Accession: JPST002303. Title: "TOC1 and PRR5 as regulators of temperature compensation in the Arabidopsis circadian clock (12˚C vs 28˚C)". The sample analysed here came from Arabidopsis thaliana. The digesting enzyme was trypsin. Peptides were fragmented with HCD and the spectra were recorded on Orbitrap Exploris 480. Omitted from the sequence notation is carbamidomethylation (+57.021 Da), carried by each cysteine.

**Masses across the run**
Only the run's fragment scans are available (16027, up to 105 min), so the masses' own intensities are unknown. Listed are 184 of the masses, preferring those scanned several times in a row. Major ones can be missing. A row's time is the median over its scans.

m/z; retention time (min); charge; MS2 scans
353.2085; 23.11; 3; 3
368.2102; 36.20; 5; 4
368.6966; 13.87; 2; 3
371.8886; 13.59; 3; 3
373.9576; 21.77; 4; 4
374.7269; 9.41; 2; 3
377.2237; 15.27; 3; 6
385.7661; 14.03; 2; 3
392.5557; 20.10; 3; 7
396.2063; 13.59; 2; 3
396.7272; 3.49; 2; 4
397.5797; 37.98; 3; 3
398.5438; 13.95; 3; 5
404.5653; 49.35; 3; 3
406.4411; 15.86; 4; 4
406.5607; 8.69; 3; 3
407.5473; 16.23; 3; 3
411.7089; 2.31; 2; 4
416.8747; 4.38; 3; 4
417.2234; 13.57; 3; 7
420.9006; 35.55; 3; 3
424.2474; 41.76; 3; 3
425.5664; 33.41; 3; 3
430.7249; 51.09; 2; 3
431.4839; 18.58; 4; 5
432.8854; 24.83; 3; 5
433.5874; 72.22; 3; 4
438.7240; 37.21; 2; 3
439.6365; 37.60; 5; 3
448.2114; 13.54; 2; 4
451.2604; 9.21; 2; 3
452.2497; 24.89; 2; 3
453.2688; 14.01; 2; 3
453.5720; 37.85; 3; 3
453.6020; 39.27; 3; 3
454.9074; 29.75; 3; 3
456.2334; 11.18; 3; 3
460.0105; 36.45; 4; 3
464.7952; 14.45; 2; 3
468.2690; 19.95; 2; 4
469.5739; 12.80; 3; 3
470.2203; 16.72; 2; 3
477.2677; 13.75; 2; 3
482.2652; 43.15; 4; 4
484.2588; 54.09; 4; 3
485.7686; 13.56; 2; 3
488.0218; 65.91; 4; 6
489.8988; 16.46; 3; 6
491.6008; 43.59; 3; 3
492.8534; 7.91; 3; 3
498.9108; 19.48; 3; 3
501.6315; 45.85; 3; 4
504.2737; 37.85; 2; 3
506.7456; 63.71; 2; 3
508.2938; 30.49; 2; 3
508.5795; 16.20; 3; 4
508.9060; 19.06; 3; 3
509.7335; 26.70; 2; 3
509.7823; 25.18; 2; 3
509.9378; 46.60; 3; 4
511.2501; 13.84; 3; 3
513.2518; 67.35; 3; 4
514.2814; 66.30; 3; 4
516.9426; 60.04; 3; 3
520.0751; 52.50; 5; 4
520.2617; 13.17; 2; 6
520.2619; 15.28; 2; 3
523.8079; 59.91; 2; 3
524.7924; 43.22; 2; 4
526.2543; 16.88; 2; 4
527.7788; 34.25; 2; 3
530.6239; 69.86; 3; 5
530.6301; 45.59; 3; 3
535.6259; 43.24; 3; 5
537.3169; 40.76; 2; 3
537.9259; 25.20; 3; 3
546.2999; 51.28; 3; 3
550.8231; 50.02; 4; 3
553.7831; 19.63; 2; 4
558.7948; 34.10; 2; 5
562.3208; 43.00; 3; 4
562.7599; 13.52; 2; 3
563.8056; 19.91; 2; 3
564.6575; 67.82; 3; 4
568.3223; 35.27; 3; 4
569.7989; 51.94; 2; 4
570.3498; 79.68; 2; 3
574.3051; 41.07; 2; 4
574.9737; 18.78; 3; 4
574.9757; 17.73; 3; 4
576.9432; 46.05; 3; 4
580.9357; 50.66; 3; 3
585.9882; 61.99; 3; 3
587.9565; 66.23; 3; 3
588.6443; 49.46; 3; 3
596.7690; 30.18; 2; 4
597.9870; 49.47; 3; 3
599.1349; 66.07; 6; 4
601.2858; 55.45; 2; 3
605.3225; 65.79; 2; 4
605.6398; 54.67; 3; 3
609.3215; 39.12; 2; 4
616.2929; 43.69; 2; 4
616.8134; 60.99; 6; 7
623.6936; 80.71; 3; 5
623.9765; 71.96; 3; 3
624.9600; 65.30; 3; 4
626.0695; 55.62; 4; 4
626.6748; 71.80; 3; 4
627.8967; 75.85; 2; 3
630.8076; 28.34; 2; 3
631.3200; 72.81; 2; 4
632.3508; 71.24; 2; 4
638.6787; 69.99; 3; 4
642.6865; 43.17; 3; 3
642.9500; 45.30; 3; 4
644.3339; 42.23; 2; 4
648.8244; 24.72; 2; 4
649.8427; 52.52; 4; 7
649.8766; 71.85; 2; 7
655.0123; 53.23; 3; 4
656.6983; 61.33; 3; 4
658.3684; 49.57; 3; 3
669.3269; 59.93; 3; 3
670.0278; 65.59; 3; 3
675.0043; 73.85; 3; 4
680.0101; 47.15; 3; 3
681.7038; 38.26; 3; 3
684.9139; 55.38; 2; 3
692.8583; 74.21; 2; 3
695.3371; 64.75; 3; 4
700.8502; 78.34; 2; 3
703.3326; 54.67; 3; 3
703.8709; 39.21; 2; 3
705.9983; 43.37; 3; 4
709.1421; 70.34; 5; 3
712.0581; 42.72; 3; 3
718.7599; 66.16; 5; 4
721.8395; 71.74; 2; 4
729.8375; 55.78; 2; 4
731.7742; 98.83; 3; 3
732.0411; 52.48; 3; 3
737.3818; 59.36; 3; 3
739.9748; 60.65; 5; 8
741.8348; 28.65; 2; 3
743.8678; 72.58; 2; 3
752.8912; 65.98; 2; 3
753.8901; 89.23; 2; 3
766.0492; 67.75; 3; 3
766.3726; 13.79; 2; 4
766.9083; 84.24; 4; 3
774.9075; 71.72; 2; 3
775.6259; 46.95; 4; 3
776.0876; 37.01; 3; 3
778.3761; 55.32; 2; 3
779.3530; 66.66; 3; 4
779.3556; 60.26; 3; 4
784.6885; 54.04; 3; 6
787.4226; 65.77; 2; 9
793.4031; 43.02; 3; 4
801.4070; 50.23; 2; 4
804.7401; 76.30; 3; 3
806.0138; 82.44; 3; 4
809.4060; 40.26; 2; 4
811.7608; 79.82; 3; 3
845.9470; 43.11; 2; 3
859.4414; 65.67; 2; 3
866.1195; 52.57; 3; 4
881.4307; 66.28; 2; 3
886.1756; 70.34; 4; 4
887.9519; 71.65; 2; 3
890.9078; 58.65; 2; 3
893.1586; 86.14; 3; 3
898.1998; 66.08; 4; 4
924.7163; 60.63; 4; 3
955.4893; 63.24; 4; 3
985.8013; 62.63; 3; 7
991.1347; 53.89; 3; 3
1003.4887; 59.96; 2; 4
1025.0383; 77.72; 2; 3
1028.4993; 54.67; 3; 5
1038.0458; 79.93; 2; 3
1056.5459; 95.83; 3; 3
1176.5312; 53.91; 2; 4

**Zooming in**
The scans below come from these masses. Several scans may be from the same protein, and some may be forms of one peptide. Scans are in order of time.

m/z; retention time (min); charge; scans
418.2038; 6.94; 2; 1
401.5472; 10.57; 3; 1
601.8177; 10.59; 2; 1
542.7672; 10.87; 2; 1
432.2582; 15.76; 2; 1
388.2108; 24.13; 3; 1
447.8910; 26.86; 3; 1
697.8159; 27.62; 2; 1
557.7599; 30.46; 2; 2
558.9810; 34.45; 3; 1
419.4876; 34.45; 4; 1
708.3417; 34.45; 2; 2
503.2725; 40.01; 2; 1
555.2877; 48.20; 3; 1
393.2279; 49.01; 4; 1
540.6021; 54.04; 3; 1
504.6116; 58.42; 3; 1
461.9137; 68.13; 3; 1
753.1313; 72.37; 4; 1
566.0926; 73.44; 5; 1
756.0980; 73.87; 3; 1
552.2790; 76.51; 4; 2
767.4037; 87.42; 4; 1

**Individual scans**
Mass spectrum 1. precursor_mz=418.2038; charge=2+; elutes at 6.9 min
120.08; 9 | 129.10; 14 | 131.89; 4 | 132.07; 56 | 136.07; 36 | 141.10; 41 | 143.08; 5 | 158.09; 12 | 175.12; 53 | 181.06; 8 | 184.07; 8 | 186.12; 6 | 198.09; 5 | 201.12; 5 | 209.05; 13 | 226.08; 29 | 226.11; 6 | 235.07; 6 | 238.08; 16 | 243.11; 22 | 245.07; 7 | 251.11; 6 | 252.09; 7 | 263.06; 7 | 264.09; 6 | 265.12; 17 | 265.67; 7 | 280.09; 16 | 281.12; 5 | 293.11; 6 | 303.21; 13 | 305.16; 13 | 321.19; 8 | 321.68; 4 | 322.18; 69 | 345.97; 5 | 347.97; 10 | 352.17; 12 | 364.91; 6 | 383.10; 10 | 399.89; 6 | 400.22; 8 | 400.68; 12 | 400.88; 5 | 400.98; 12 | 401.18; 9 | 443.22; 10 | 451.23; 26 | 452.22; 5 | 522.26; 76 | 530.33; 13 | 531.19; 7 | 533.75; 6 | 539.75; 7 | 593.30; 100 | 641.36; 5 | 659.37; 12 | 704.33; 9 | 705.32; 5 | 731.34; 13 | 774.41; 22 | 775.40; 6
Shortlist:
  NQAAEFR: 90%
Annotation:
120.08; 9 <imm F> | 129.10; 14 <none> | 131.89; 4 <none> | 132.07; 56 <none> | 136.07; 36 <none> | 141.10; 41 <none> | 143.08; 5 <int AA> | 158.09; 12 <y1-NH3> | 175.12; 53 <y1> | 181.06; 8 <none> | 184.07; 8 <none> | 186.12; 6 <none> | 198.09; 5 <none> | 201.12; 5 <none> | 209.05; 13 <none> | 226.08; 29 <b2-NH3> | 226.11; 6 <none> | 235.07; 6 <none> | 238.08; 16 <none> | 243.11; 22 <b2> | 245.07; 7 <none> | 251.11; 6 <none> | 252.09; 7 <none> | 263.06; 7 <none> | 264.09; 6 <none> | 265.12; 17 <none> | 265.67; 7 <none> | 280.09; 16 <none> | 281.12; 5 <none> | 293.11; 6 <none> | 303.21; 13 <none> | 305.16; 13 <y2-NH3> | 321.19; 8 <none> | 321.68; 4 <none> | 322.18; 69 <y2> | 345.97; 5 <none> | 347.97; 10 <none> | 352.17; 12 <y6-H2O++> | 364.91; 6 <none> | 383.10; 10 <none> | 399.89; 6 <none> | 400.22; 8 <none> | 400.68; 12 <none> | 400.88; 5 <none> | 400.98; 12 <none> | 401.18; 9 <none> | 443.22; 10 <none> | 451.23; 26 <y3> | 452.22; 5 <none> | 522.26; 76 <y4> | 530.33; 13 <none> | 531.19; 7 <none> | 533.75; 6 <none> | 539.75; 7 <none> | 593.30; 100 <y5> | 641.36; 5 <none> | 659.37; 12 <none> | 704.33; 9 <y6-NH3> | 705.32; 5 <none> | 731.34; 13 <none> | 774.41; 22 <none> | 775.40; 6 <none>

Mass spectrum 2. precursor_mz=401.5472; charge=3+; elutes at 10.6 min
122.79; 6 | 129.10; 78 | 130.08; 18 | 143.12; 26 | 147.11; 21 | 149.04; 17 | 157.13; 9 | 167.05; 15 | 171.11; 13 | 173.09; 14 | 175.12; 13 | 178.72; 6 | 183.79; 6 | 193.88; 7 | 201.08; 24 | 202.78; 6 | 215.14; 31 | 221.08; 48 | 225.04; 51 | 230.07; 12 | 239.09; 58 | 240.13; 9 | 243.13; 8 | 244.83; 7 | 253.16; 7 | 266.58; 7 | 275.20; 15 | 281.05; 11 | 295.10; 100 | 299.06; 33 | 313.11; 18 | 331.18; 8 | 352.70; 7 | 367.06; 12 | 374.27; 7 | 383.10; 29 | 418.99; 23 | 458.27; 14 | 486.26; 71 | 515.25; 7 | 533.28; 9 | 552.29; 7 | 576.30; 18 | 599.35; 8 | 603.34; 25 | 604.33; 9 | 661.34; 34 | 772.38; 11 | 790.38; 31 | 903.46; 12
Shortlist:
  VAEIEGAEKEK: 98%
Annotation:
122.79; 6 <none> | 129.10; 78 <y1-H2O> | 130.08; 18 <y1-NH3> | 143.12; 26 <a2> | 147.11; 21 <y1> | 149.04; 17 <none> | 157.13; 9 <none> | 167.05; 15 <none> | 171.11; 13 <b2> | 173.09; 14 <none> | 175.12; 13 <none> | 178.72; 6 <none> | 183.79; 6 <none> | 193.88; 7 <none> | 201.08; 24 <none> | 202.78; 6 <none> | 215.14; 31 <none> | 221.08; 48 <none> | 225.04; 51 <none> | 230.07; 12 <none> | 239.09; 58 <none> | 240.13; 9 <none> | 243.13; 8 <none> | 244.83; 7 <none> | 253.16; 7 <none> | 266.58; 7 <none> | 275.20; 15 <none> | 281.05; 11 <none> | 295.10; 100 <none> | 299.06; 33 <none> | 313.11; 18 <none> | 331.18; 8 <y6++> | 352.70; 7 <none> | 367.06; 12 <none> | 374.27; 7 <none> | 383.10; 29 <none> | 418.99; 23 <none> | 458.27; 14 <none> | 486.26; 71 <none> | 515.25; 7 <none> | 533.28; 9 <y4> | 552.29; 7 <y10++> | 576.30; 18 <none> | 599.35; 8 <none> | 603.34; 25 <none> | 604.33; 9 <y5> | 661.34; 34 <y6> | 772.38; 11 <y7-H2O> | 790.38; 31 <y7> | 903.46; 12 <y8>

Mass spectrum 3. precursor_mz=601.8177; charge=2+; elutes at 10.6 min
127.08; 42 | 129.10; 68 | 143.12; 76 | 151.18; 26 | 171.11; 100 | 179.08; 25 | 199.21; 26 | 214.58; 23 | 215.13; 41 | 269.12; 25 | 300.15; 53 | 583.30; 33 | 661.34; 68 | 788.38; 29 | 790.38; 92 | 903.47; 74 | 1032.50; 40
The same neutral mass as scan 2, at another charge and at about the same time. Recurring here: scan 2's b2, y6, y7 and y8.
Shortlist:
  VAEIEGAEKEK: 90%
Annotation:
127.08; 42 <none> | 129.10; 68 <y1-H2O> | 143.12; 76 <a2> | 151.18; 26 <none> | 171.11; 100 <b2> | 179.08; 25 <none> | 199.21; 26 <none> | 214.58; 23 <none> | 215.13; 41 <none> | 269.12; 25 <none> | 300.15; 53 <b3> | 583.30; 33 <none> | 661.34; 68 <y6> | 788.38; 29 <none> | 790.38; 92 <y7> | 903.47; 74 <y8> | 1032.50; 40 <y9>

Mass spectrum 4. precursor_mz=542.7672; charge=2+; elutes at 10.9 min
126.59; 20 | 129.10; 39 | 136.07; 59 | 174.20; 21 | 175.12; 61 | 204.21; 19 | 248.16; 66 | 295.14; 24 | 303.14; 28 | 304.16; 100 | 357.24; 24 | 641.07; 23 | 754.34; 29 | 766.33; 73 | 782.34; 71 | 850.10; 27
Shortlist:
  KTTEGTYER: 90%
Annotation:
126.59; 20 <none> | 129.10; 39 <none> | 136.07; 59 <imm Y> | 174.20; 21 <none> | 175.12; 61 <y1> | 204.21; 19 <none> | 248.16; 66 <none> | 295.14; 24 <none> | 303.14; 28 <none> | 304.16; 100 <y2> | 357.24; 24 <none> | 641.07; 23 <none> | 754.34; 29 <y6> | 766.33; 73 <none> | 782.34; 71 <none> | 850.10; 27 <none>

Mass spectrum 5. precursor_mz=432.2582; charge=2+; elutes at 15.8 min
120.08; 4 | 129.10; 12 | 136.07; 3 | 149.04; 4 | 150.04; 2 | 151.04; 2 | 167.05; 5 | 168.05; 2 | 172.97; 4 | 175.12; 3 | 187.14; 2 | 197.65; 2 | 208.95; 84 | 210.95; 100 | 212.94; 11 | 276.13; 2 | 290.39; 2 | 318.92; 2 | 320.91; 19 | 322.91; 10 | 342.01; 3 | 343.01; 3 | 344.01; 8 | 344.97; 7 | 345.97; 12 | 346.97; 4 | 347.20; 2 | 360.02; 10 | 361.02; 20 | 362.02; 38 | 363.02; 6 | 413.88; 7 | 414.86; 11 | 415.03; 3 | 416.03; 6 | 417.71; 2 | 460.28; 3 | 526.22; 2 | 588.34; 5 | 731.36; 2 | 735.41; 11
Shortlist:
  KFQLATR: 90%
Annotation:
120.08; 4 <imm F> | 129.10; 12 <none> | 136.07; 3 <none> | 149.04; 4 <none> | 150.04; 2 <none> | 151.04; 2 <none> | 167.05; 5 <none> | 168.05; 2 <none> | 172.97; 4 <none> | 175.12; 3 <y1> | 187.14; 2 <none> | 197.65; 2 <none> | 208.95; 84 <none> | 210.95; 100 <none> | 212.94; 11 <none> | 276.13; 2 <none> | 290.39; 2 <none> | 318.92; 2 <none> | 320.91; 19 <none> | 322.91; 10 <none> | 342.01; 3 <none> | 343.01; 3 <none> | 344.01; 8 <none> | 344.97; 7 <none> | 345.97; 12 <none> | 346.97; 4 <none> | 347.20; 2 <y3> | 360.02; 10 <none> | 361.02; 20 <none> | 362.02; 38 <none> | 363.02; 6 <none> | 413.88; 7 <none> | 414.86; 11 <none> | 415.03; 3 <none> | 416.03; 6 <none> | 417.71; 2 <none> | 460.28; 3 <y4> | 526.22; 2 <none> | 588.34; 5 <y5> | 731.36; 2 <none> | 735.41; 11 <y6>

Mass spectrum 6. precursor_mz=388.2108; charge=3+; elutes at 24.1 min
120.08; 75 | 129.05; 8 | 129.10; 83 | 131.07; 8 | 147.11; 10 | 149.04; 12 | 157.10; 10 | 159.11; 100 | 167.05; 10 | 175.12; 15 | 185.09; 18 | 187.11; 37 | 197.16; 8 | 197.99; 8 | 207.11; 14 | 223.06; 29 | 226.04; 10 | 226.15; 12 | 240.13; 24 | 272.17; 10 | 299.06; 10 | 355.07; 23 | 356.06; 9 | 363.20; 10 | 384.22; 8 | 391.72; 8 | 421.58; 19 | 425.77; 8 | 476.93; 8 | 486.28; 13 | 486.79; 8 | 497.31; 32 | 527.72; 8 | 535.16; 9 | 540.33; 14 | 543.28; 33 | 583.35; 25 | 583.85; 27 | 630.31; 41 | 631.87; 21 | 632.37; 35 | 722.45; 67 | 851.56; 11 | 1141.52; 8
Shortlist: unknown

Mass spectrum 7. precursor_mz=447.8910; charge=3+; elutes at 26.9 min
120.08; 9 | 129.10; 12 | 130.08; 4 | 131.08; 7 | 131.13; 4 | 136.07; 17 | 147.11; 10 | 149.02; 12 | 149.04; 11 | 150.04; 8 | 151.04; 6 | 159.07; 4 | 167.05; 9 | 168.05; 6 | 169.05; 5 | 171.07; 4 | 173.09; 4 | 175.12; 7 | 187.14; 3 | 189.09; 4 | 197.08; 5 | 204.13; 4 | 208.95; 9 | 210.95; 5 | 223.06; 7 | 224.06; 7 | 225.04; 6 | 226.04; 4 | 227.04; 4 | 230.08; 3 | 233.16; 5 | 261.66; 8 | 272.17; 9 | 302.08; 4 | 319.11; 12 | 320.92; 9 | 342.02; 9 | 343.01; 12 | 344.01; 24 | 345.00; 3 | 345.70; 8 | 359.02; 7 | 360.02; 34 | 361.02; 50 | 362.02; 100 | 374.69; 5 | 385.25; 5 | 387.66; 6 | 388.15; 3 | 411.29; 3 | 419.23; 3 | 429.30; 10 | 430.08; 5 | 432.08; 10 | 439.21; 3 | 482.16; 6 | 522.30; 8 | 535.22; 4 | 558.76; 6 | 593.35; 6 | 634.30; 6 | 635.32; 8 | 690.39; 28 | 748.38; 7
Shortlist:
  ASTDNYPAHIPR: 99%
Annotation:
120.08; 9 <none> | 129.10; 12 <none> | 130.08; 4 <none> | 131.08; 7 <a2> | 131.13; 4 <none> | 136.07; 17 <imm Y> | 147.11; 10 <none> | 149.02; 12 <none> | 149.04; 11 <none> | 150.04; 8 <none> | 151.04; 6 <none> | 159.07; 4 <b2> | 167.05; 9 <none> | 168.05; 6 <none> | 169.05; 5 <none> | 171.07; 4 <none> | 173.09; 4 <none> | 175.12; 7 <y1> | 187.14; 3 <none> | 189.09; 4 <none> | 197.08; 5 <none> | 204.13; 4 <none> | 208.95; 9 <none> | 210.95; 5 <none> | 223.06; 7 <none> | 224.06; 7 <none> | 225.04; 6 <none> | 226.04; 4 <none> | 227.04; 4 <none> | 230.08; 3 <none> | 233.16; 5 <none> | 261.66; 8 <y4++> | 272.17; 9 <y2> | 302.08; 4 <none> | 319.11; 12 <none> | 320.92; 9 <none> | 342.02; 9 <none> | 343.01; 12 <none> | 344.01; 24 <none> | 345.00; 3 <none> | 345.70; 8 <y6++> | 359.02; 7 <none> | 360.02; 34 <none> | 361.02; 50 <none> | 362.02; 100 <none> | 374.69; 5 <none> | 385.25; 5 <y3> | 387.66; 6 <none> | 388.15; 3 <none> | 411.29; 3 <none> | 419.23; 3 <none> | 429.30; 10 <none> | 430.08; 5 <none> | 432.08; 10 <none> | 439.21; 3 <none> | 482.16; 6 <none> | 522.30; 8 <y4> | 535.22; 4 <none> | 558.76; 6 <none> | 593.35; 6 <y5> | 634.30; 6 <none> | 635.32; 8 <none> | 690.39; 28 <y6> | 748.38; 7 <none>

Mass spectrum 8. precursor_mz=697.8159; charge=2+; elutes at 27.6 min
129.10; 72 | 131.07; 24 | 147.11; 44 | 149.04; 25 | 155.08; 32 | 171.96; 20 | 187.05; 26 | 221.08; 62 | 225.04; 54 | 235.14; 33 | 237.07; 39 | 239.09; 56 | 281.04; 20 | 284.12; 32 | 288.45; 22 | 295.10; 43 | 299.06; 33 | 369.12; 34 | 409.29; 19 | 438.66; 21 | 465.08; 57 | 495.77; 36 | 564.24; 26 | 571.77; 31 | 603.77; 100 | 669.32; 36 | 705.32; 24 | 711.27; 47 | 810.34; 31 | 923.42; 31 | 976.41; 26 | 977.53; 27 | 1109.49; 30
Shortlist:
  STPGELVM[+15.9949]CQEK: 99%
Annotation:
129.10; 72 <y1-H2O> | 131.07; 24 <none> | 147.11; 44 <y1> | 149.04; 25 <none> | 155.08; 32 <none> | 171.96; 20 <none> | 187.05; 26 <none> | 221.08; 62 <none> | 225.04; 54 <none> | 235.14; 33 <none> | 237.07; 39 <none> | 239.09; 56 <none> | 281.04; 20 <none> | 284.12; 32 <none> | 288.45; 22 <none> | 295.10; 43 <none> | 299.06; 33 <none> | 369.12; 34 <none> | 409.29; 19 <none> | 438.66; 21 <none> | 465.08; 57 <none> | 495.77; 36 <none> | 564.24; 26 <y4> | 571.77; 31 <y10-CH4SO++> | 603.77; 100 <y10++> | 669.32; 36 <none> | 705.32; 24 <none> | 711.27; 47 <y5> | 810.34; 31 <y6> | 923.42; 31 <y7> | 976.41; 26 <none> | 977.53; 27 <none> | 1109.49; 30 <y9>

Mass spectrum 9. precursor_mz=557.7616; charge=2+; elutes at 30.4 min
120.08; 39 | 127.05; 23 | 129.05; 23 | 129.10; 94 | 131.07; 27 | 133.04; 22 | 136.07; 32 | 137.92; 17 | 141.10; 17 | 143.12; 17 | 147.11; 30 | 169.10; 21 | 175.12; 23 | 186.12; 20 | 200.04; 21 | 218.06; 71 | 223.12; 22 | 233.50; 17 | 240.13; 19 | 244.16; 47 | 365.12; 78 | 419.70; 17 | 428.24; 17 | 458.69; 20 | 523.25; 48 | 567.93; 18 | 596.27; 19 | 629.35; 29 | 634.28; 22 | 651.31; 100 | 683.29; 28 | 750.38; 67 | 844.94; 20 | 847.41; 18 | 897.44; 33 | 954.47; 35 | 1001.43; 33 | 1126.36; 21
Shortlist:
  CGFVQYANR: 99%
Annotation:
120.08; 39 <imm F> | 127.05; 23 <none> | 129.05; 23 <none> | 129.10; 94 <none> | 131.07; 27 <none> | 133.04; 22 <a1> | 136.07; 32 <imm Y> | 137.92; 17 <none> | 141.10; 17 <none> | 143.12; 17 <none> | 147.11; 30 <none> | 169.10; 21 <none> | 175.12; 23 <y1> | 186.12; 20 <none> | 200.04; 21 <b2-H2O> | 218.06; 71 <b2> | 223.12; 22 <none> | 233.50; 17 <none> | 240.13; 19 <none> | 244.16; 47 <none> | 365.12; 78 <b3> | 419.70; 17 <none> | 428.24; 17 <none> | 458.69; 20 <none> | 523.25; 48 <y4> | 567.93; 18 <none> | 596.27; 19 <none> | 629.35; 29 <none> | 634.28; 22 <y5-NH3> | 651.31; 100 <y5> | 683.29; 28 <none> | 750.38; 67 <y6> | 844.94; 20 <none> | 847.41; 18 <none> | 897.44; 33 <y7> | 954.47; 35 <y8> | 1001.43; 33 <none> | 1126.36; 21 <none>

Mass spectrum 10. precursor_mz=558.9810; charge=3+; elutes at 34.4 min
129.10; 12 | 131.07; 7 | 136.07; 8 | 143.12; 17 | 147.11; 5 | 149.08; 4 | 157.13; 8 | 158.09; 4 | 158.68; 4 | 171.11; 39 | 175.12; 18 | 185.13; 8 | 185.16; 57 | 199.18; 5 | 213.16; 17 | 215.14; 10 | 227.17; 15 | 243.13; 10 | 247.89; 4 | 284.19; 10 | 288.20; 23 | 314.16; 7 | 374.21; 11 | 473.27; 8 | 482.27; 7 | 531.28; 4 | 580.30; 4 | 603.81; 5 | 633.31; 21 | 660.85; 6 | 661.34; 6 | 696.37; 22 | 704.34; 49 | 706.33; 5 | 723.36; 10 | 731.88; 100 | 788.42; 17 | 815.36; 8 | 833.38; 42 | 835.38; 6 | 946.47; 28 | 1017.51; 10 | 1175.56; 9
Shortlist:
  VIAANKDRNLYELR: 99%
Annotation:
129.10; 12 <none> | 131.07; 7 <none> | 136.07; 8 <imm Y> | 143.12; 17 <none> | 147.11; 5 <none> | 149.08; 4 <none> | 157.13; 8 <int IA-CO> | 158.09; 4 <y1-NH3> | 158.68; 4 <none> | 171.11; 39 <none> | 175.12; 18 <y1> | 185.13; 8 <int IA> | 185.16; 57 <a2> | 199.18; 5 <none> | 213.16; 17 <b2> | 215.14; 10 <int EL-CO> | 227.17; 15 <none> | 243.13; 10 <int EL> | 247.89; 4 <none> | 284.19; 10 <b3> | 288.20; 23 <y2> | 314.16; 7 <none> | 374.21; 11 <none> | 473.27; 8 <none> | 482.27; 7 <y7++> | 531.28; 4 <none> | 580.30; 4 <y4> | 603.81; 5 <none> | 633.31; 21 <none> | 660.85; 6 <y10++> | 661.34; 6 <none> | 696.37; 22 <y11++> | 704.34; 49 <none> | 706.33; 5 <none> | 723.36; 10 <y12-NH3++> | 731.88; 100 <y12++> | 788.42; 17 <y13++> | 815.36; 8 <none> | 833.38; 42 <none> | 835.38; 6 <none> | 946.47; 28 <none> | 1017.51; 10 <none> | 1175.56; 9 <none>
Looks chimeric with: VALEACVQAR [z=2] - 171.11 is b2 | 374.21 is y3 | 473.27 is y4 | 633.31 is y5 | 704.34 is y6 | 833.38 is y7 | 946.47 is y8

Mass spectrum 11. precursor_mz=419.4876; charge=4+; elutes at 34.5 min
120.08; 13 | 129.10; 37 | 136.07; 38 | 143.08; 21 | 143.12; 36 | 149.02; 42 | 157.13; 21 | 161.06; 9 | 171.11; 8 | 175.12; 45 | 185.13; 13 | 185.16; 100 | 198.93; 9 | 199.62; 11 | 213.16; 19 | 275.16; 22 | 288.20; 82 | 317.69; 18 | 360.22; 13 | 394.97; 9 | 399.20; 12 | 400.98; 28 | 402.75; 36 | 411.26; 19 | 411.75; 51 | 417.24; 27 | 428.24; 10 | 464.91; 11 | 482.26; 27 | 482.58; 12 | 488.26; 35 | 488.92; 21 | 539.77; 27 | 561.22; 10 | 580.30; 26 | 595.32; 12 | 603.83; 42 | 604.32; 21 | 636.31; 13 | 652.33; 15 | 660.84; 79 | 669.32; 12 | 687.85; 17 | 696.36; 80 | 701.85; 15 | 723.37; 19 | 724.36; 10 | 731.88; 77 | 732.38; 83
Same neutral mass as scan 10, at another charge and at about the same time. The peaks in common include scan 10's b2, y1, y2, y4, y7++, y10++, y11++ and y12++.
Shortlist:
  VIAANKDRNLYELR: 99%
Annotation:
120.08; 13 <none> | 129.10; 37 <none> | 136.07; 38 <imm Y> | 143.08; 21 <int AA> | 143.12; 36 <none> | 149.02; 42 <none> | 157.13; 21 <int IA-CO> | 161.06; 9 <none> | 171.11; 8 <none> | 175.12; 45 <y1> | 185.13; 13 <int IA> | 185.16; 100 <a2> | 198.93; 9 <none> | 199.62; 11 <none> | 213.16; 19 <b2> | 275.16; 22 <none> | 288.20; 82 <y2> | 317.69; 18 <none> | 360.22; 13 <none> | 394.97; 9 <none> | 399.20; 12 <none> | 400.98; 28 <none> | 402.75; 36 <none> | 411.26; 19 <none> | 411.75; 51 <none> | 417.24; 27 <y3> | 428.24; 10 <none> | 464.91; 11 <none> | 482.26; 27 <y7++> | 482.58; 12 <none> | 488.26; 35 <y12+++> | 488.92; 21 <none> | 539.77; 27 <y8++> | 561.22; 10 <none> | 580.30; 26 <y4> | 595.32; 12 <none> | 603.83; 42 <y9++> | 604.32; 21 <none> | 636.31; 13 <none> | 652.33; 15 <y10-NH3++> | 660.84; 79 <y10++> | 669.32; 12 <none> | 687.85; 17 <y11-NH3++> | 696.36; 80 <y11++> | 701.85; 15 <none> | 723.37; 19 <y12-NH3++> | 724.36; 10 <none> | 731.88; 77 <y12++> | 732.38; 83 <y12++ isotope>

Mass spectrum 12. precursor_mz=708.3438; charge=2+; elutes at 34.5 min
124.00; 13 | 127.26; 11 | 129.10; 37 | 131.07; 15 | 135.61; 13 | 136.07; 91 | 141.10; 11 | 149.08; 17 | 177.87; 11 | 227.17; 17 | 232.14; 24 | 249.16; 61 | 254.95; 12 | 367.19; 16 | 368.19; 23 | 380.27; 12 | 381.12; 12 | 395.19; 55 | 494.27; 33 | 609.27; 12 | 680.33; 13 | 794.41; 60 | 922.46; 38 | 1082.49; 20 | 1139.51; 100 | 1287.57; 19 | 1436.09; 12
Shortlist:
  LYGCQSNVVYGR: 99%
Annotation:
124.00; 13 <none> | 127.26; 11 <none> | 129.10; 37 <none> | 131.07; 15 <none> | 135.61; 13 <none> | 136.07; 91 <imm Y> | 141.10; 11 <none> | 149.08; 17 <none> | 177.87; 11 <none> | 227.17; 17 <none> | 232.14; 24 <y2> | 249.16; 61 <a2> | 254.95; 12 <none> | 367.19; 16 <none> | 368.19; 23 <none> | 380.27; 12 <none> | 381.12; 12 <int YGC> | 395.19; 55 <y3> | 494.27; 33 <y4> | 609.27; 12 <none> | 680.33; 13 <none> | 794.41; 60 <y7> | 922.46; 38 <y8> | 1082.49; 20 <y9> | 1139.51; 100 <y10> | 1287.57; 19 <none> | 1436.09; 12 <none>

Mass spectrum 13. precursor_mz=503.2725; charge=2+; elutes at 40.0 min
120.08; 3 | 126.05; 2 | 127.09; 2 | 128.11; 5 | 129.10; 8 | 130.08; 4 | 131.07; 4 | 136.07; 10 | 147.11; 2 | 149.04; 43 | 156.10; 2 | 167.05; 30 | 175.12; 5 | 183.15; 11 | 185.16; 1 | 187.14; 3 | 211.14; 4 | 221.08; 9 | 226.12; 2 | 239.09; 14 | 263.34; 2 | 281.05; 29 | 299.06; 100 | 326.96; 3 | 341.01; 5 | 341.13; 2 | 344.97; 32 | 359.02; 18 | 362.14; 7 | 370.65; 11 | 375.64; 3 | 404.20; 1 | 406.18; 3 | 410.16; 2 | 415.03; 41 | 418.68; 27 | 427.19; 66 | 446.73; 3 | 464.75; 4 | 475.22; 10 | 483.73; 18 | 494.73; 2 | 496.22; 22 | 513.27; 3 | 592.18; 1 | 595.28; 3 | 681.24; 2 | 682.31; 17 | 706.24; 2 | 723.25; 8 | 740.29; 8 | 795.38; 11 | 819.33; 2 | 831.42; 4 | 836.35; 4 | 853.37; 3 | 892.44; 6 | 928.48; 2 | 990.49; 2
Shortlist:
  IPLSGSFER: 90%
Annotation:
120.08; 3 <imm F> | 126.05; 2 <none> | 127.09; 2 <none> | 128.11; 5 <none> | 129.10; 8 <none> | 130.08; 4 <none> | 131.07; 4 <none> | 136.07; 10 <none> | 147.11; 2 <none> | 149.04; 43 <none> | 156.10; 2 <none> | 167.05; 30 <none> | 175.12; 5 <y1> | 183.15; 11 <a2> | 185.16; 1 <none> | 187.14; 3 <none> | 211.14; 4 <b2> | 221.08; 9 <none> | 226.12; 2 <none> | 239.09; 14 <none> | 263.34; 2 <none> | 281.05; 29 <none> | 299.06; 100 <none> | 326.96; 3 <none> | 341.01; 5 <none> | 341.13; 2 <none> | 344.97; 32 <none> | 359.02; 18 <none> | 362.14; 7 <none> | 370.65; 11 <none> | 375.64; 3 <none> | 404.20; 1 <none> | 406.18; 3 <none> | 410.16; 2 <none> | 415.03; 41 <none> | 418.68; 27 <none> | 427.19; 66 <none> | 446.73; 3 <y8++> | 464.75; 4 <none> | 475.22; 10 <none> | 483.73; 18 <none> | 494.73; 2 <none> | 496.22; 22 <none> | 513.27; 3 <none> | 592.18; 1 <none> | 595.28; 3 <y5> | 681.24; 2 <none> | 682.31; 17 <y6> | 706.24; 2 <none> | 723.25; 8 <none> | 740.29; 8 <none> | 795.38; 11 <y7> | 819.33; 2 <none> | 831.42; 4 <b8> | 836.35; 4 <none> | 853.37; 3 <none> | 892.44; 6 <y8> | 928.48; 2 <none> | 990.49; 2 <none>

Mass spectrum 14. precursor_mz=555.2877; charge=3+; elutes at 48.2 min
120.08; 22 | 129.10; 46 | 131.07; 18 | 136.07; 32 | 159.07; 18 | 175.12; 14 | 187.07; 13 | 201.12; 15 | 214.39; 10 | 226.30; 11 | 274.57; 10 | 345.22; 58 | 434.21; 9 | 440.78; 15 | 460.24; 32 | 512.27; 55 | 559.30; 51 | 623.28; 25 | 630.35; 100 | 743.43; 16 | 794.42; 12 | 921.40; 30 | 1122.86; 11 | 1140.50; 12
Shortlist:
  M[+15.9949]KM[+15.9949]ISPSNIAVDIGR: 90%
Annotation:
120.08; 22 <none> | 129.10; 46 <none> | 131.07; 18 <none> | 136.07; 32 <none> | 159.07; 18 <none> | 175.12; 14 <y1> | 187.07; 13 <none> | 201.12; 15 <int IS> | 214.39; 10 <none> | 226.30; 11 <none> | 274.57; 10 <none> | 345.22; 58 <y3> | 434.21; 9 <none> | 440.78; 15 <none> | 460.24; 32 <y4> | 512.27; 55 <y10-H2O++> | 559.30; 51 <none> | 623.28; 25 <b5> | 630.35; 100 <y6> | 743.43; 16 <y7> | 794.42; 12 <none> | 921.40; 30 <b8> | 1122.86; 11 <none> | 1140.50; 12 <none>

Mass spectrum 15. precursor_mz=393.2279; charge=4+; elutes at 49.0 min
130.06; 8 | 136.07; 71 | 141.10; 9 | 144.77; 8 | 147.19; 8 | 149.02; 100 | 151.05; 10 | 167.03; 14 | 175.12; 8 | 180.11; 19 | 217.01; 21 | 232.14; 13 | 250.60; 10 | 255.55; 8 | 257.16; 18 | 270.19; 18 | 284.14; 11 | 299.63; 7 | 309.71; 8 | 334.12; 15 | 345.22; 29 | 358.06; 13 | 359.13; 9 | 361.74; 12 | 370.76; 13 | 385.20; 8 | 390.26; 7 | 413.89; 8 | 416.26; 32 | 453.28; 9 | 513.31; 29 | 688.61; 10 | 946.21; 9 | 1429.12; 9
Shortlist:
  KKPVTPWGYPALGR: 90%
Annotation:
130.06; 8 <none> | 136.07; 71 <imm Y> | 141.10; 9 <none> | 144.77; 8 <none> | 147.19; 8 <none> | 149.02; 100 <none> | 151.05; 10 <none> | 167.03; 14 <none> | 175.12; 8 <y1> | 180.11; 19 <none> | 217.01; 21 <none> | 232.14; 13 <y2> | 250.60; 10 <none> | 255.55; 8 <none> | 257.16; 18 <y5++> | 270.19; 18 <none> | 284.14; 11 <none> | 299.63; 7 <none> | 309.71; 8 <none> | 334.12; 15 <none> | 345.22; 29 <y3> | 358.06; 13 <none> | 359.13; 9 <none> | 361.74; 12 <none> | 370.76; 13 <none> | 385.20; 8 <none> | 390.26; 7 <none> | 413.89; 8 <none> | 416.26; 32 <y4> | 453.28; 9 <none> | 513.31; 29 <y5> | 688.61; 10 <none> | 946.21; 9 <none> | 1429.12; 9 <none>

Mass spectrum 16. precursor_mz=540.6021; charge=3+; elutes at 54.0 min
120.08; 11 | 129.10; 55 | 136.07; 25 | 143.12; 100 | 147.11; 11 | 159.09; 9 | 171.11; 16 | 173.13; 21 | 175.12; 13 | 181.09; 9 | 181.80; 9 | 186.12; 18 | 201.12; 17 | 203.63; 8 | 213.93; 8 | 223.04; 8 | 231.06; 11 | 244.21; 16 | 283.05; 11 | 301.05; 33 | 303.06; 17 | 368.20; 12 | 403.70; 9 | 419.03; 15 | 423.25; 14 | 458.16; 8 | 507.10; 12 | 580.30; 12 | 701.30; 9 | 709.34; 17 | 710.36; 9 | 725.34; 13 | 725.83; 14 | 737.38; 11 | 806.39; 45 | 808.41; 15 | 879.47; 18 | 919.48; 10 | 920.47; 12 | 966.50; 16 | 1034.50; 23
Shortlist:
  GIDDGKDLPEEYLR: 99%
Annotation:
120.08; 11 <none> | 129.10; 55 <none> | 136.07; 25 <imm Y> | 143.12; 100 <a2> | 147.11; 11 <none> | 159.09; 9 <none> | 171.11; 16 <b2> | 173.13; 21 <none> | 175.12; 13 <y1> | 181.09; 9 <none> | 181.80; 9 <none> | 186.12; 18 <int GK> | 201.12; 17 <none> | 203.63; 8 <none> | 213.93; 8 <none> | 223.04; 8 <none> | 231.06; 11 <int DD> | 244.21; 16 <none> | 283.05; 11 <none> | 301.05; 33 <none> | 303.06; 17 <none> | 368.20; 12 <none> | 403.70; 9 <y6++> | 419.03; 15 <none> | 423.25; 14 <none> | 458.16; 8 <none> | 507.10; 12 <none> | 580.30; 12 <y4> | 701.30; 9 <b7> | 709.34; 17 <y5> | 710.36; 9 <none> | 725.34; 13 <y12++> | 725.83; 14 <none> | 737.38; 11 <none> | 806.39; 45 <y6> | 808.41; 15 <none> | 879.47; 18 <none> | 919.48; 10 <y7> | 920.47; 12 <none> | 966.50; 16 <none> | 1034.50; 23 <y8>

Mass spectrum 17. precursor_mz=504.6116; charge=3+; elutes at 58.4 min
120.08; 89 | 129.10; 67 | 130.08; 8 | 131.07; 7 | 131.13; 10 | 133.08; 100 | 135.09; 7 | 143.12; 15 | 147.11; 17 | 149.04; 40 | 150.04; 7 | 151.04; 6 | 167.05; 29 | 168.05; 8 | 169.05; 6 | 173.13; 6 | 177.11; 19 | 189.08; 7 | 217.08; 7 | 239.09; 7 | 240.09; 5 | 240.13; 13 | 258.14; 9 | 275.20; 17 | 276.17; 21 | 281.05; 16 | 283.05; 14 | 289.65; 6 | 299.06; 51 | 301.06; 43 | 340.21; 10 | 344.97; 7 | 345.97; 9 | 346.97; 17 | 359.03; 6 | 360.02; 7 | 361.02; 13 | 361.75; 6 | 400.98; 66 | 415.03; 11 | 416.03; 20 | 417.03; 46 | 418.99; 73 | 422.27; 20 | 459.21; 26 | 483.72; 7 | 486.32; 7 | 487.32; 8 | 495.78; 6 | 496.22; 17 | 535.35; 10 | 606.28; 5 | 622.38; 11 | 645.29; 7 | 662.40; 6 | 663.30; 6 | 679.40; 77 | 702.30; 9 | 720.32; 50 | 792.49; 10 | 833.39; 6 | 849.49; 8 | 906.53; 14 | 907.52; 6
Shortlist:
  KSEGGFGGLGSLFKK: 98%
Annotation:
120.08; 89 <imm F> | 129.10; 67 <y1-H2O> | 130.08; 8 <y1-NH3> | 131.07; 7 <none> | 131.13; 10 <none> | 133.08; 100 <none> | 135.09; 7 <none> | 143.12; 15 <none> | 147.11; 17 <y1> | 149.04; 40 <none> | 150.04; 7 <none> | 151.04; 6 <none> | 167.05; 29 <none> | 168.05; 8 <none> | 169.05; 6 <none> | 173.13; 6 <none> | 177.11; 19 <none> | 189.08; 7 <none> | 217.08; 7 <none> | 239.09; 7 <none> | 240.09; 5 <none> | 240.13; 13 <int LGS-H2O> | 258.14; 9 <int LGS> | 275.20; 17 <y2> | 276.17; 21 <none> | 281.05; 16 <none> | 283.05; 14 <none> | 289.65; 6 <none> | 299.06; 51 <none> | 301.06; 43 <none> | 340.21; 10 <y6++> | 344.97; 7 <none> | 345.97; 9 <none> | 346.97; 17 <none> | 359.03; 6 <none> | 360.02; 7 <none> | 361.02; 13 <none> | 361.75; 6 <none> | 400.98; 66 <none> | 415.03; 11 <none> | 416.03; 20 <none> | 417.03; 46 <none> | 418.99; 73 <none> | 422.27; 20 <y3> | 459.21; 26 <b5> | 483.72; 7 <none> | 486.32; 7 <none> | 487.32; 8 <none> | 495.78; 6 <none> | 496.22; 17 <none> | 535.35; 10 <y4> | 606.28; 5 <b6> | 622.38; 11 <y5> | 645.29; 7 <b7-H2O> | 662.40; 6 <none> | 663.30; 6 <b7> | 679.40; 77 <y6> | 702.30; 9 <b8-H2O> | 720.32; 50 <b8> | 792.49; 10 <y7> | 833.39; 6 <b9> | 849.49; 8 <y8> | 906.53; 14 <y9> | 907.52; 6 <none>

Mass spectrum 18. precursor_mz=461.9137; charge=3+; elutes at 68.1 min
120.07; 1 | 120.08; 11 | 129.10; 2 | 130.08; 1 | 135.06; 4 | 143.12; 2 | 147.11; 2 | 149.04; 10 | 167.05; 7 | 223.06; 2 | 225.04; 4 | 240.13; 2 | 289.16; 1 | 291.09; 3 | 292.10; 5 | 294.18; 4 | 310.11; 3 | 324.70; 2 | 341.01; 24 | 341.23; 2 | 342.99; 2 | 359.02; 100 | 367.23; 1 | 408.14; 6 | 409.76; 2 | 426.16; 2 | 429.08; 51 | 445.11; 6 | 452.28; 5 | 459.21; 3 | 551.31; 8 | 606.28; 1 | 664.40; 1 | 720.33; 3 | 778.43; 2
Against scan 17, this peptide measures about 128.09 Da lighter. The peaks in common include scan 17's b5, b6, b8 and y1. Shifted by that mass: that scan's y3 to 294.18 (y2 here), y6 to 551.31 (y5 here), y7 to 664.40 (y6 here), y9 to 778.43 (y8 here).
Shortlist:
  KSEGGFGGLGSLFK: 90%
Annotation:
120.07; 1 <none> | 120.08; 11 <imm F> | 129.10; 2 <y1-H2O> | 130.08; 1 <y1-NH3> | 135.06; 4 <none> | 143.12; 2 <none> | 147.11; 2 <y1> | 149.04; 10 <none> | 167.05; 7 <none> | 223.06; 2 <none> | 225.04; 4 <none> | 240.13; 2 <none> | 289.16; 1 <none> | 291.09; 3 <none> | 292.10; 5 <none> | 294.18; 4 <y2> | 310.11; 3 <none> | 324.70; 2 <none> | 341.01; 24 <none> | 341.23; 2 <none> | 342.99; 2 <none> | 359.02; 100 <none> | 367.23; 1 <none> | 408.14; 6 <none> | 409.76; 2 <none> | 426.16; 2 <none> | 429.08; 51 <none> | 445.11; 6 <none> | 452.28; 5 <none> | 459.21; 3 <b5> | 551.31; 8 <y5> | 606.28; 1 <b6> | 664.40; 1 <y6> | 720.33; 3 <b8> | 778.43; 2 <y8>

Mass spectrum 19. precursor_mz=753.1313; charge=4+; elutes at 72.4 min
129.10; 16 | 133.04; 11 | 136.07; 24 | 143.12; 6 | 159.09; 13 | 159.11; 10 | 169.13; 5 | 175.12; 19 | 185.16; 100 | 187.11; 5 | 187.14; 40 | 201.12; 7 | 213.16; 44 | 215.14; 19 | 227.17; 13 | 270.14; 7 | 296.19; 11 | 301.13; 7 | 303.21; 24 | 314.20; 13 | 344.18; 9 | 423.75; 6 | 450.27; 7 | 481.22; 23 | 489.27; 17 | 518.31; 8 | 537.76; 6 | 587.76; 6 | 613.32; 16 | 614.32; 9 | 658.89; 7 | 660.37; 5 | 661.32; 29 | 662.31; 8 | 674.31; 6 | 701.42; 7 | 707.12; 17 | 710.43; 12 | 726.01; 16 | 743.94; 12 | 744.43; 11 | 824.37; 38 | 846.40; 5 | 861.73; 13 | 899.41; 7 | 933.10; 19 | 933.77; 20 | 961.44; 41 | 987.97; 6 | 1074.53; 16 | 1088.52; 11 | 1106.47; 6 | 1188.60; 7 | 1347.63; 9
Shortlist:
  IVTIEYDPNRNAYICLIHYGDGEKR: 99%
Annotation:
129.10; 16 <none> | 133.04; 11 <imm C(cam)> | 136.07; 24 <imm Y> | 143.12; 6 <none> | 159.09; 13 <none> | 159.11; 10 <none> | 169.13; 5 <none> | 175.12; 19 <y1> | 185.16; 100 <a2> | 187.11; 5 <none> | 187.14; 40 <int TI-CO> | 201.12; 7 <int VT> | 213.16; 44 <b2> | 215.14; 19 <int TI> | 227.17; 13 <int LI> | 270.14; 7 <none> | 296.19; 11 <b3-H2O> | 301.13; 7 <int HY> | 303.21; 24 <y2> | 314.20; 13 <b3> | 344.18; 9 <int TIE> | 423.75; 6 <none> | 450.27; 7 <none> | 481.22; 23 <y8++> | 489.27; 17 <y4> | 518.31; 8 <none> | 537.76; 6 <y9++> | 587.76; 6 <none> | 613.32; 16 <none> | 614.32; 9 <none> | 658.89; 7 <none> | 660.37; 5 <none> | 661.32; 29 <y6> | 662.31; 8 <none> | 674.31; 6 <y11++> | 701.42; 7 <none> | 707.12; 17 <none> | 710.43; 12 <none> | 726.01; 16 <y18+++> | 743.94; 12 <none> | 744.43; 11 <none> | 824.37; 38 <y7> | 846.40; 5 <none> | 861.73; 13 <y21+++> | 899.41; 7 <y22+++> | 933.10; 19 <y23+++> | 933.77; 20 <none> | 961.44; 41 <y8> | 987.97; 6 <none> | 1074.53; 16 <y9> | 1088.52; 11 <y18++> | 1106.47; 6 <none> | 1188.60; 7 <none> | 1347.63; 9 <y11>

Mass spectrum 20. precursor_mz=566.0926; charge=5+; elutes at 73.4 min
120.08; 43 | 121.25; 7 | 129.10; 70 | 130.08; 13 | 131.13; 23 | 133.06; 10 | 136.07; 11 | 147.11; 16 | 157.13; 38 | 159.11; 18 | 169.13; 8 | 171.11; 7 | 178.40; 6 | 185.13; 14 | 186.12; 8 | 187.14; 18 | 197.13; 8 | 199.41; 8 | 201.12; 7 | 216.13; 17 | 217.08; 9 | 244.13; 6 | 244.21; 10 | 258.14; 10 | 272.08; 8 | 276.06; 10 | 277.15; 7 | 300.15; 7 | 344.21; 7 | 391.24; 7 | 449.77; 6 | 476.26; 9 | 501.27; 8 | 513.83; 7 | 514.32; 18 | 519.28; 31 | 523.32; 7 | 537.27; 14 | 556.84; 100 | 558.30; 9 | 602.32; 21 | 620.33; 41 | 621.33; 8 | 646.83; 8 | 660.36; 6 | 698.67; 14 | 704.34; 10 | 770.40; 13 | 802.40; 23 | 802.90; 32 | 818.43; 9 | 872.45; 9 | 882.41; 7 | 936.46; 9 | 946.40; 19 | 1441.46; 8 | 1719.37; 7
Shortlist:
  KGVSFTIDCSKPVDDKIM[+15.9949]EIASLEK: 90%
Annotation:
120.08; 43 <imm F> | 121.25; 7 <none> | 129.10; 70 <y1-H2O> | 130.08; 13 <y1-NH3> | 131.13; 23 <none> | 133.06; 10 <none> | 136.07; 11 <none> | 147.11; 16 <y1> | 157.13; 38 <none> | 159.11; 18 <none> | 169.13; 8 <none> | 171.11; 7 <none> | 178.40; 6 <none> | 185.13; 14 <none> | 186.12; 8 <b2> | 187.14; 18 <none> | 197.13; 8 <none> | 199.41; 8 <none> | 201.12; 7 <none> | 216.13; 17 <none> | 217.08; 9 <none> | 244.13; 6 <int GVS> | 244.21; 10 <none> | 258.14; 10 <y2-H2O> | 272.08; 8 <none> | 276.06; 10 <none> | 277.15; 7 <none> | 300.15; 7 <none> | 344.21; 7 <none> | 391.24; 7 <none> | 449.77; 6 <none> | 476.26; 9 <y4> | 501.27; 8 <b5-H2O> | 513.83; 7 <none> | 514.32; 18 <none> | 519.28; 31 <b5> | 523.32; 7 <none> | 537.27; 14 <none> | 556.84; 100 <none> | 558.30; 9 <none> | 602.32; 21 <b6-H2O> | 620.33; 41 <b6> | 621.33; 8 <none> | 646.83; 8 <y11++> | 660.36; 6 <none> | 698.67; 14 <y18+++> | 704.34; 10 <y12++> | 770.40; 13 <none> | 802.40; 23 <y14++> | 802.90; 32 <y14++ isotope> | 818.43; 9 <none> | 872.45; 9 <y8-CH4SO> | 882.41; 7 <none> | 936.46; 9 <y8> | 946.40; 19 <none> | 1441.46; 8 <none> | 1719.37; 7 <none>

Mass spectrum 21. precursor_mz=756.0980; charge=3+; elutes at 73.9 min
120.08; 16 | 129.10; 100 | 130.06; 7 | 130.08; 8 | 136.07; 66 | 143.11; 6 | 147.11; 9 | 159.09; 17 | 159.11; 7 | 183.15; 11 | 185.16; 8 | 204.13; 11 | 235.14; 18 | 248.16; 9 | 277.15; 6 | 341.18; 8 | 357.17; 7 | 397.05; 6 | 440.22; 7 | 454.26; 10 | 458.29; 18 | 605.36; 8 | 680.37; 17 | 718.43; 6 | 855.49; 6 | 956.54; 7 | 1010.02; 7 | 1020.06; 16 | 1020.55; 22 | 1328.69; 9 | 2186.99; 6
Shortlist:
  KVPDKLLDQSSVTHLFPITK: 90%
Annotation:
120.08; 16 <imm F> | 129.10; 100 <y1-H2O> | 130.06; 7 <none> | 130.08; 8 <y1-NH3> | 136.07; 66 <none> | 143.11; 6 <none> | 147.11; 9 <y1> | 159.09; 17 <none> | 159.11; 7 <none> | 183.15; 11 <none> | 185.16; 8 <none> | 204.13; 11 <none> | 235.14; 18 <none> | 248.16; 9 <y2> | 277.15; 6 <none> | 341.18; 8 <int PDK> | 357.17; 7 <int LDQ> | 397.05; 6 <none> | 440.22; 7 <none> | 454.26; 10 <int PDKL> | 458.29; 18 <y4> | 605.36; 8 <y5> | 680.37; 17 <y18+++> | 718.43; 6 <none> | 855.49; 6 <y7> | 956.54; 7 <y8> | 1010.02; 7 <none> | 1020.06; 16 <none> | 1020.55; 22 <b9-NH3> | 1328.69; 9 <none> | 2186.99; 6 <none>

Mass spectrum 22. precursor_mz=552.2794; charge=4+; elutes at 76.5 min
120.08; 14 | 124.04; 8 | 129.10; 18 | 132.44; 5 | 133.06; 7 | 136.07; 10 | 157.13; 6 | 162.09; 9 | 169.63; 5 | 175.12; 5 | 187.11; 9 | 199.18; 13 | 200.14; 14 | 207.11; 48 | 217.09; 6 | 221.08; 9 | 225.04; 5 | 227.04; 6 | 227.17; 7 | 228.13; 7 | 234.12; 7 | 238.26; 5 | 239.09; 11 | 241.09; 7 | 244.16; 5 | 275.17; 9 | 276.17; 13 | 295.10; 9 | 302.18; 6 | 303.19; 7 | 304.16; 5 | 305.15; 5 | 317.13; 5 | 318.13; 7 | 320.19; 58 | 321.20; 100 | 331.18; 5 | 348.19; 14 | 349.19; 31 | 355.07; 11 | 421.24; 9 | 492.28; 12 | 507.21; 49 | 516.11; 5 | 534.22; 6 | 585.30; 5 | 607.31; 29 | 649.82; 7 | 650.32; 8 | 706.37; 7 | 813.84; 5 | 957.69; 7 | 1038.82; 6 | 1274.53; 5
Shortlist:
  ILSQDKEHFAEMAVDAVFR: 90%
Annotation:
120.08; 14 <imm F> | 124.04; 8 <none> | 129.10; 18 <none> | 132.44; 5 <none> | 133.06; 7 <none> | 136.07; 10 <none> | 157.13; 6 <none> | 162.09; 9 <none> | 169.63; 5 <none> | 175.12; 5 <y1> | 187.11; 9 <none> | 199.18; 13 <a2> | 200.14; 14 <none> | 207.11; 48 <none> | 217.09; 6 <none> | 221.08; 9 <none> | 225.04; 5 <none> | 227.04; 6 <none> | 227.17; 7 <b2> | 228.13; 7 <none> | 234.12; 7 <none> | 238.26; 5 <none> | 239.09; 11 <none> | 241.09; 7 <none> | 244.16; 5 <none> | 275.17; 9 <none> | 276.17; 13 <none> | 295.10; 9 <none> | 302.18; 6 <none> | 303.19; 7 <none> | 304.16; 5 <y5++> | 305.15; 5 <y2-NH3> | 317.13; 5 <none> | 318.13; 7 <none> | 320.19; 58 <none> | 321.20; 100 <none> | 331.18; 5 <none> | 348.19; 14 <none> | 349.19; 31 <none> | 355.07; 11 <none> | 421.24; 9 <y3> | 492.28; 12 <y4> | 507.21; 49 <none> | 516.11; 5 <none> | 534.22; 6 <none> | 585.30; 5 <b10++> | 607.31; 29 <y5> | 649.82; 7 <b11++> | 650.32; 8 <b11++ isotope> | 706.37; 7 <y6> | 813.84; 5 <none> | 957.69; 7 <none> | 1038.82; 6 <none> | 1274.53; 5 <none>

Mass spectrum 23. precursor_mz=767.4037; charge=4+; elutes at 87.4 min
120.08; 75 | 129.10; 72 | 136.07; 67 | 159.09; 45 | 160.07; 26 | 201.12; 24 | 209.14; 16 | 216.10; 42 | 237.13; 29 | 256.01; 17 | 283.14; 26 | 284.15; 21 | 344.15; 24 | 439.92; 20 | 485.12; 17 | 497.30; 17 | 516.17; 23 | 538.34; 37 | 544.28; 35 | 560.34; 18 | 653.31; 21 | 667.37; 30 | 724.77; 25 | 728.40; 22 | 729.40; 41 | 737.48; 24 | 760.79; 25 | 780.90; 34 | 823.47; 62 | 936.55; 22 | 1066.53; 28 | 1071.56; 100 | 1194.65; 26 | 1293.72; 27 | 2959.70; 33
Shortlist:
  SQQVFVHVPTEIAAHEVEEIGVEHLLR: 90%
Annotation:
120.08; 75 <imm F> | 129.10; 72 <none> | 136.07; 67 <none> | 159.09; 45 <none> | 160.07; 26 <none> | 201.12; 24 <none> | 209.14; 16 <none> | 216.10; 42 <b2> | 237.13; 29 <none> | 256.01; 17 <none> | 283.14; 26 <none> | 284.15; 21 <none> | 344.15; 24 <b3> | 439.92; 20 <none> | 485.12; 17 <none> | 497.30; 17 <none> | 516.17; 23 <none> | 538.34; 37 <y4> | 544.28; 35 <y14+++> | 560.34; 18 <none> | 653.31; 21 <none> | 667.37; 30 <y5> | 724.77; 25 <none> | 728.40; 22 <none> | 729.40; 41 <none> | 737.48; 24 <none> | 760.79; 25 <none> | 780.90; 34 <none> | 823.47; 62 <y7> | 936.55; 22 <y8> | 1066.53; 28 <none> | 1071.56; 100 <y19++> | 1194.65; 26 <y10> | 1293.72; 27 <y11> | 2959.70; 33 <none>

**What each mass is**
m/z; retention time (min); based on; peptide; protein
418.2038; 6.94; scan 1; NQAAEFR; PAA1
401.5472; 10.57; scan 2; VAEIEGAEKEK; CCT2
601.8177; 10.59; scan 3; VAEIEGAEKEK; CCT2
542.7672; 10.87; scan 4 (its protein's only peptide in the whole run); KTTEGTYER; PFP-BETA (rests on one peptide)
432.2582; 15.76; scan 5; KFQLATR; CHLP
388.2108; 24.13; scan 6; unknown; -
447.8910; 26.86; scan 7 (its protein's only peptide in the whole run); ASTDNYPAHIPR; hypothetical protein (A0A654EAV6) (rests on one peptide)
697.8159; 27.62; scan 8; STPGELVM[+15.9949]CQEK; rpoC1
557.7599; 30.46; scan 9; CGFVQYANR; RBP45C
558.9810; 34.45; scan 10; VIAANKDRNLYELR; RPL22B (or a close relative)
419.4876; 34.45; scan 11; VIAANKDRNLYELR; RPL22B (or a close relative)
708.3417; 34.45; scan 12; LYGCQSNVVYGR; UPL1
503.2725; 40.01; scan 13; IPLSGSFER; PAP13
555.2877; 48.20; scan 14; M[+15.9949]KM[+15.9949]ISPSNIAVDIGR; CHLP
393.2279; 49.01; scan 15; KKPVTPWGYPALGR; rpl2-A
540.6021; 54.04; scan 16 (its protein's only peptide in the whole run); GIDDGKDLPEEYLR; BIG3 (rests on one peptide)
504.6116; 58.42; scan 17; KSEGGFGGLGSLFKK; F13I12.120
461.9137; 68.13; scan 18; KSEGGFGGLGSLFK; F13I12.120
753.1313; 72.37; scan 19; IVTIEYDPNRNAYICLIHYGDGEKR; rpl2-A
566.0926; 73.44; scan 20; KGVSFTIDCSKPVDDKIM[+15.9949]EIASLEK; RPL22B (or a close relative)
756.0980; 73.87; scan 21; KVPDKLLDQSSVTHLFPITK; PAA1
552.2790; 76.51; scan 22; ILSQDKEHFAEMAVDAVFR; CCT2
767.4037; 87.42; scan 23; SQQVFVHVPTEIAAHEVEEIGVEHLLR; RPN8B

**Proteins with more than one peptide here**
- Scans 1 and 21: 2 peptides of Proteasome subunit alpha type-6-A (PAA1, O81146). These scans cover residues 55-74 and 96-102 of its 246 residues.
- Scans 2, 3 and 22: 2 peptides of T-complex protein 1 subunit beta (CCT2, Q940P8). These scans cover residues 166-184 and 259-269 of its 527 residues.
- Scans 5 and 14: 2 peptides of Geranylgeranyl diphosphate reductase, chloroplastic (CHLP, Q9CA67). These scans cover residues 120-134 and 289-295 of its 467 residues.
- Scans 10, 11 and 20: 2 peptides of Large ribosomal subunit protein eL22z (RPL22B, Q9M9W1). These scans cover residues 14-38 and 98-111 of its 124 residues. Each could also come from a close relative.
- Scans 15 and 19: 2 peptides of Large ribosomal subunit protein uL2cz/uL2cy (rpl2-A, P56791). These scans cover residues 76-100 and 242-255 of its 274 residues.
- Scans 17 and 18: 2 peptides of Thylakoid soluble phosphoprotein (F13I12.120, Q9SD66). These scans cover residues 86-100 of its 100 residues.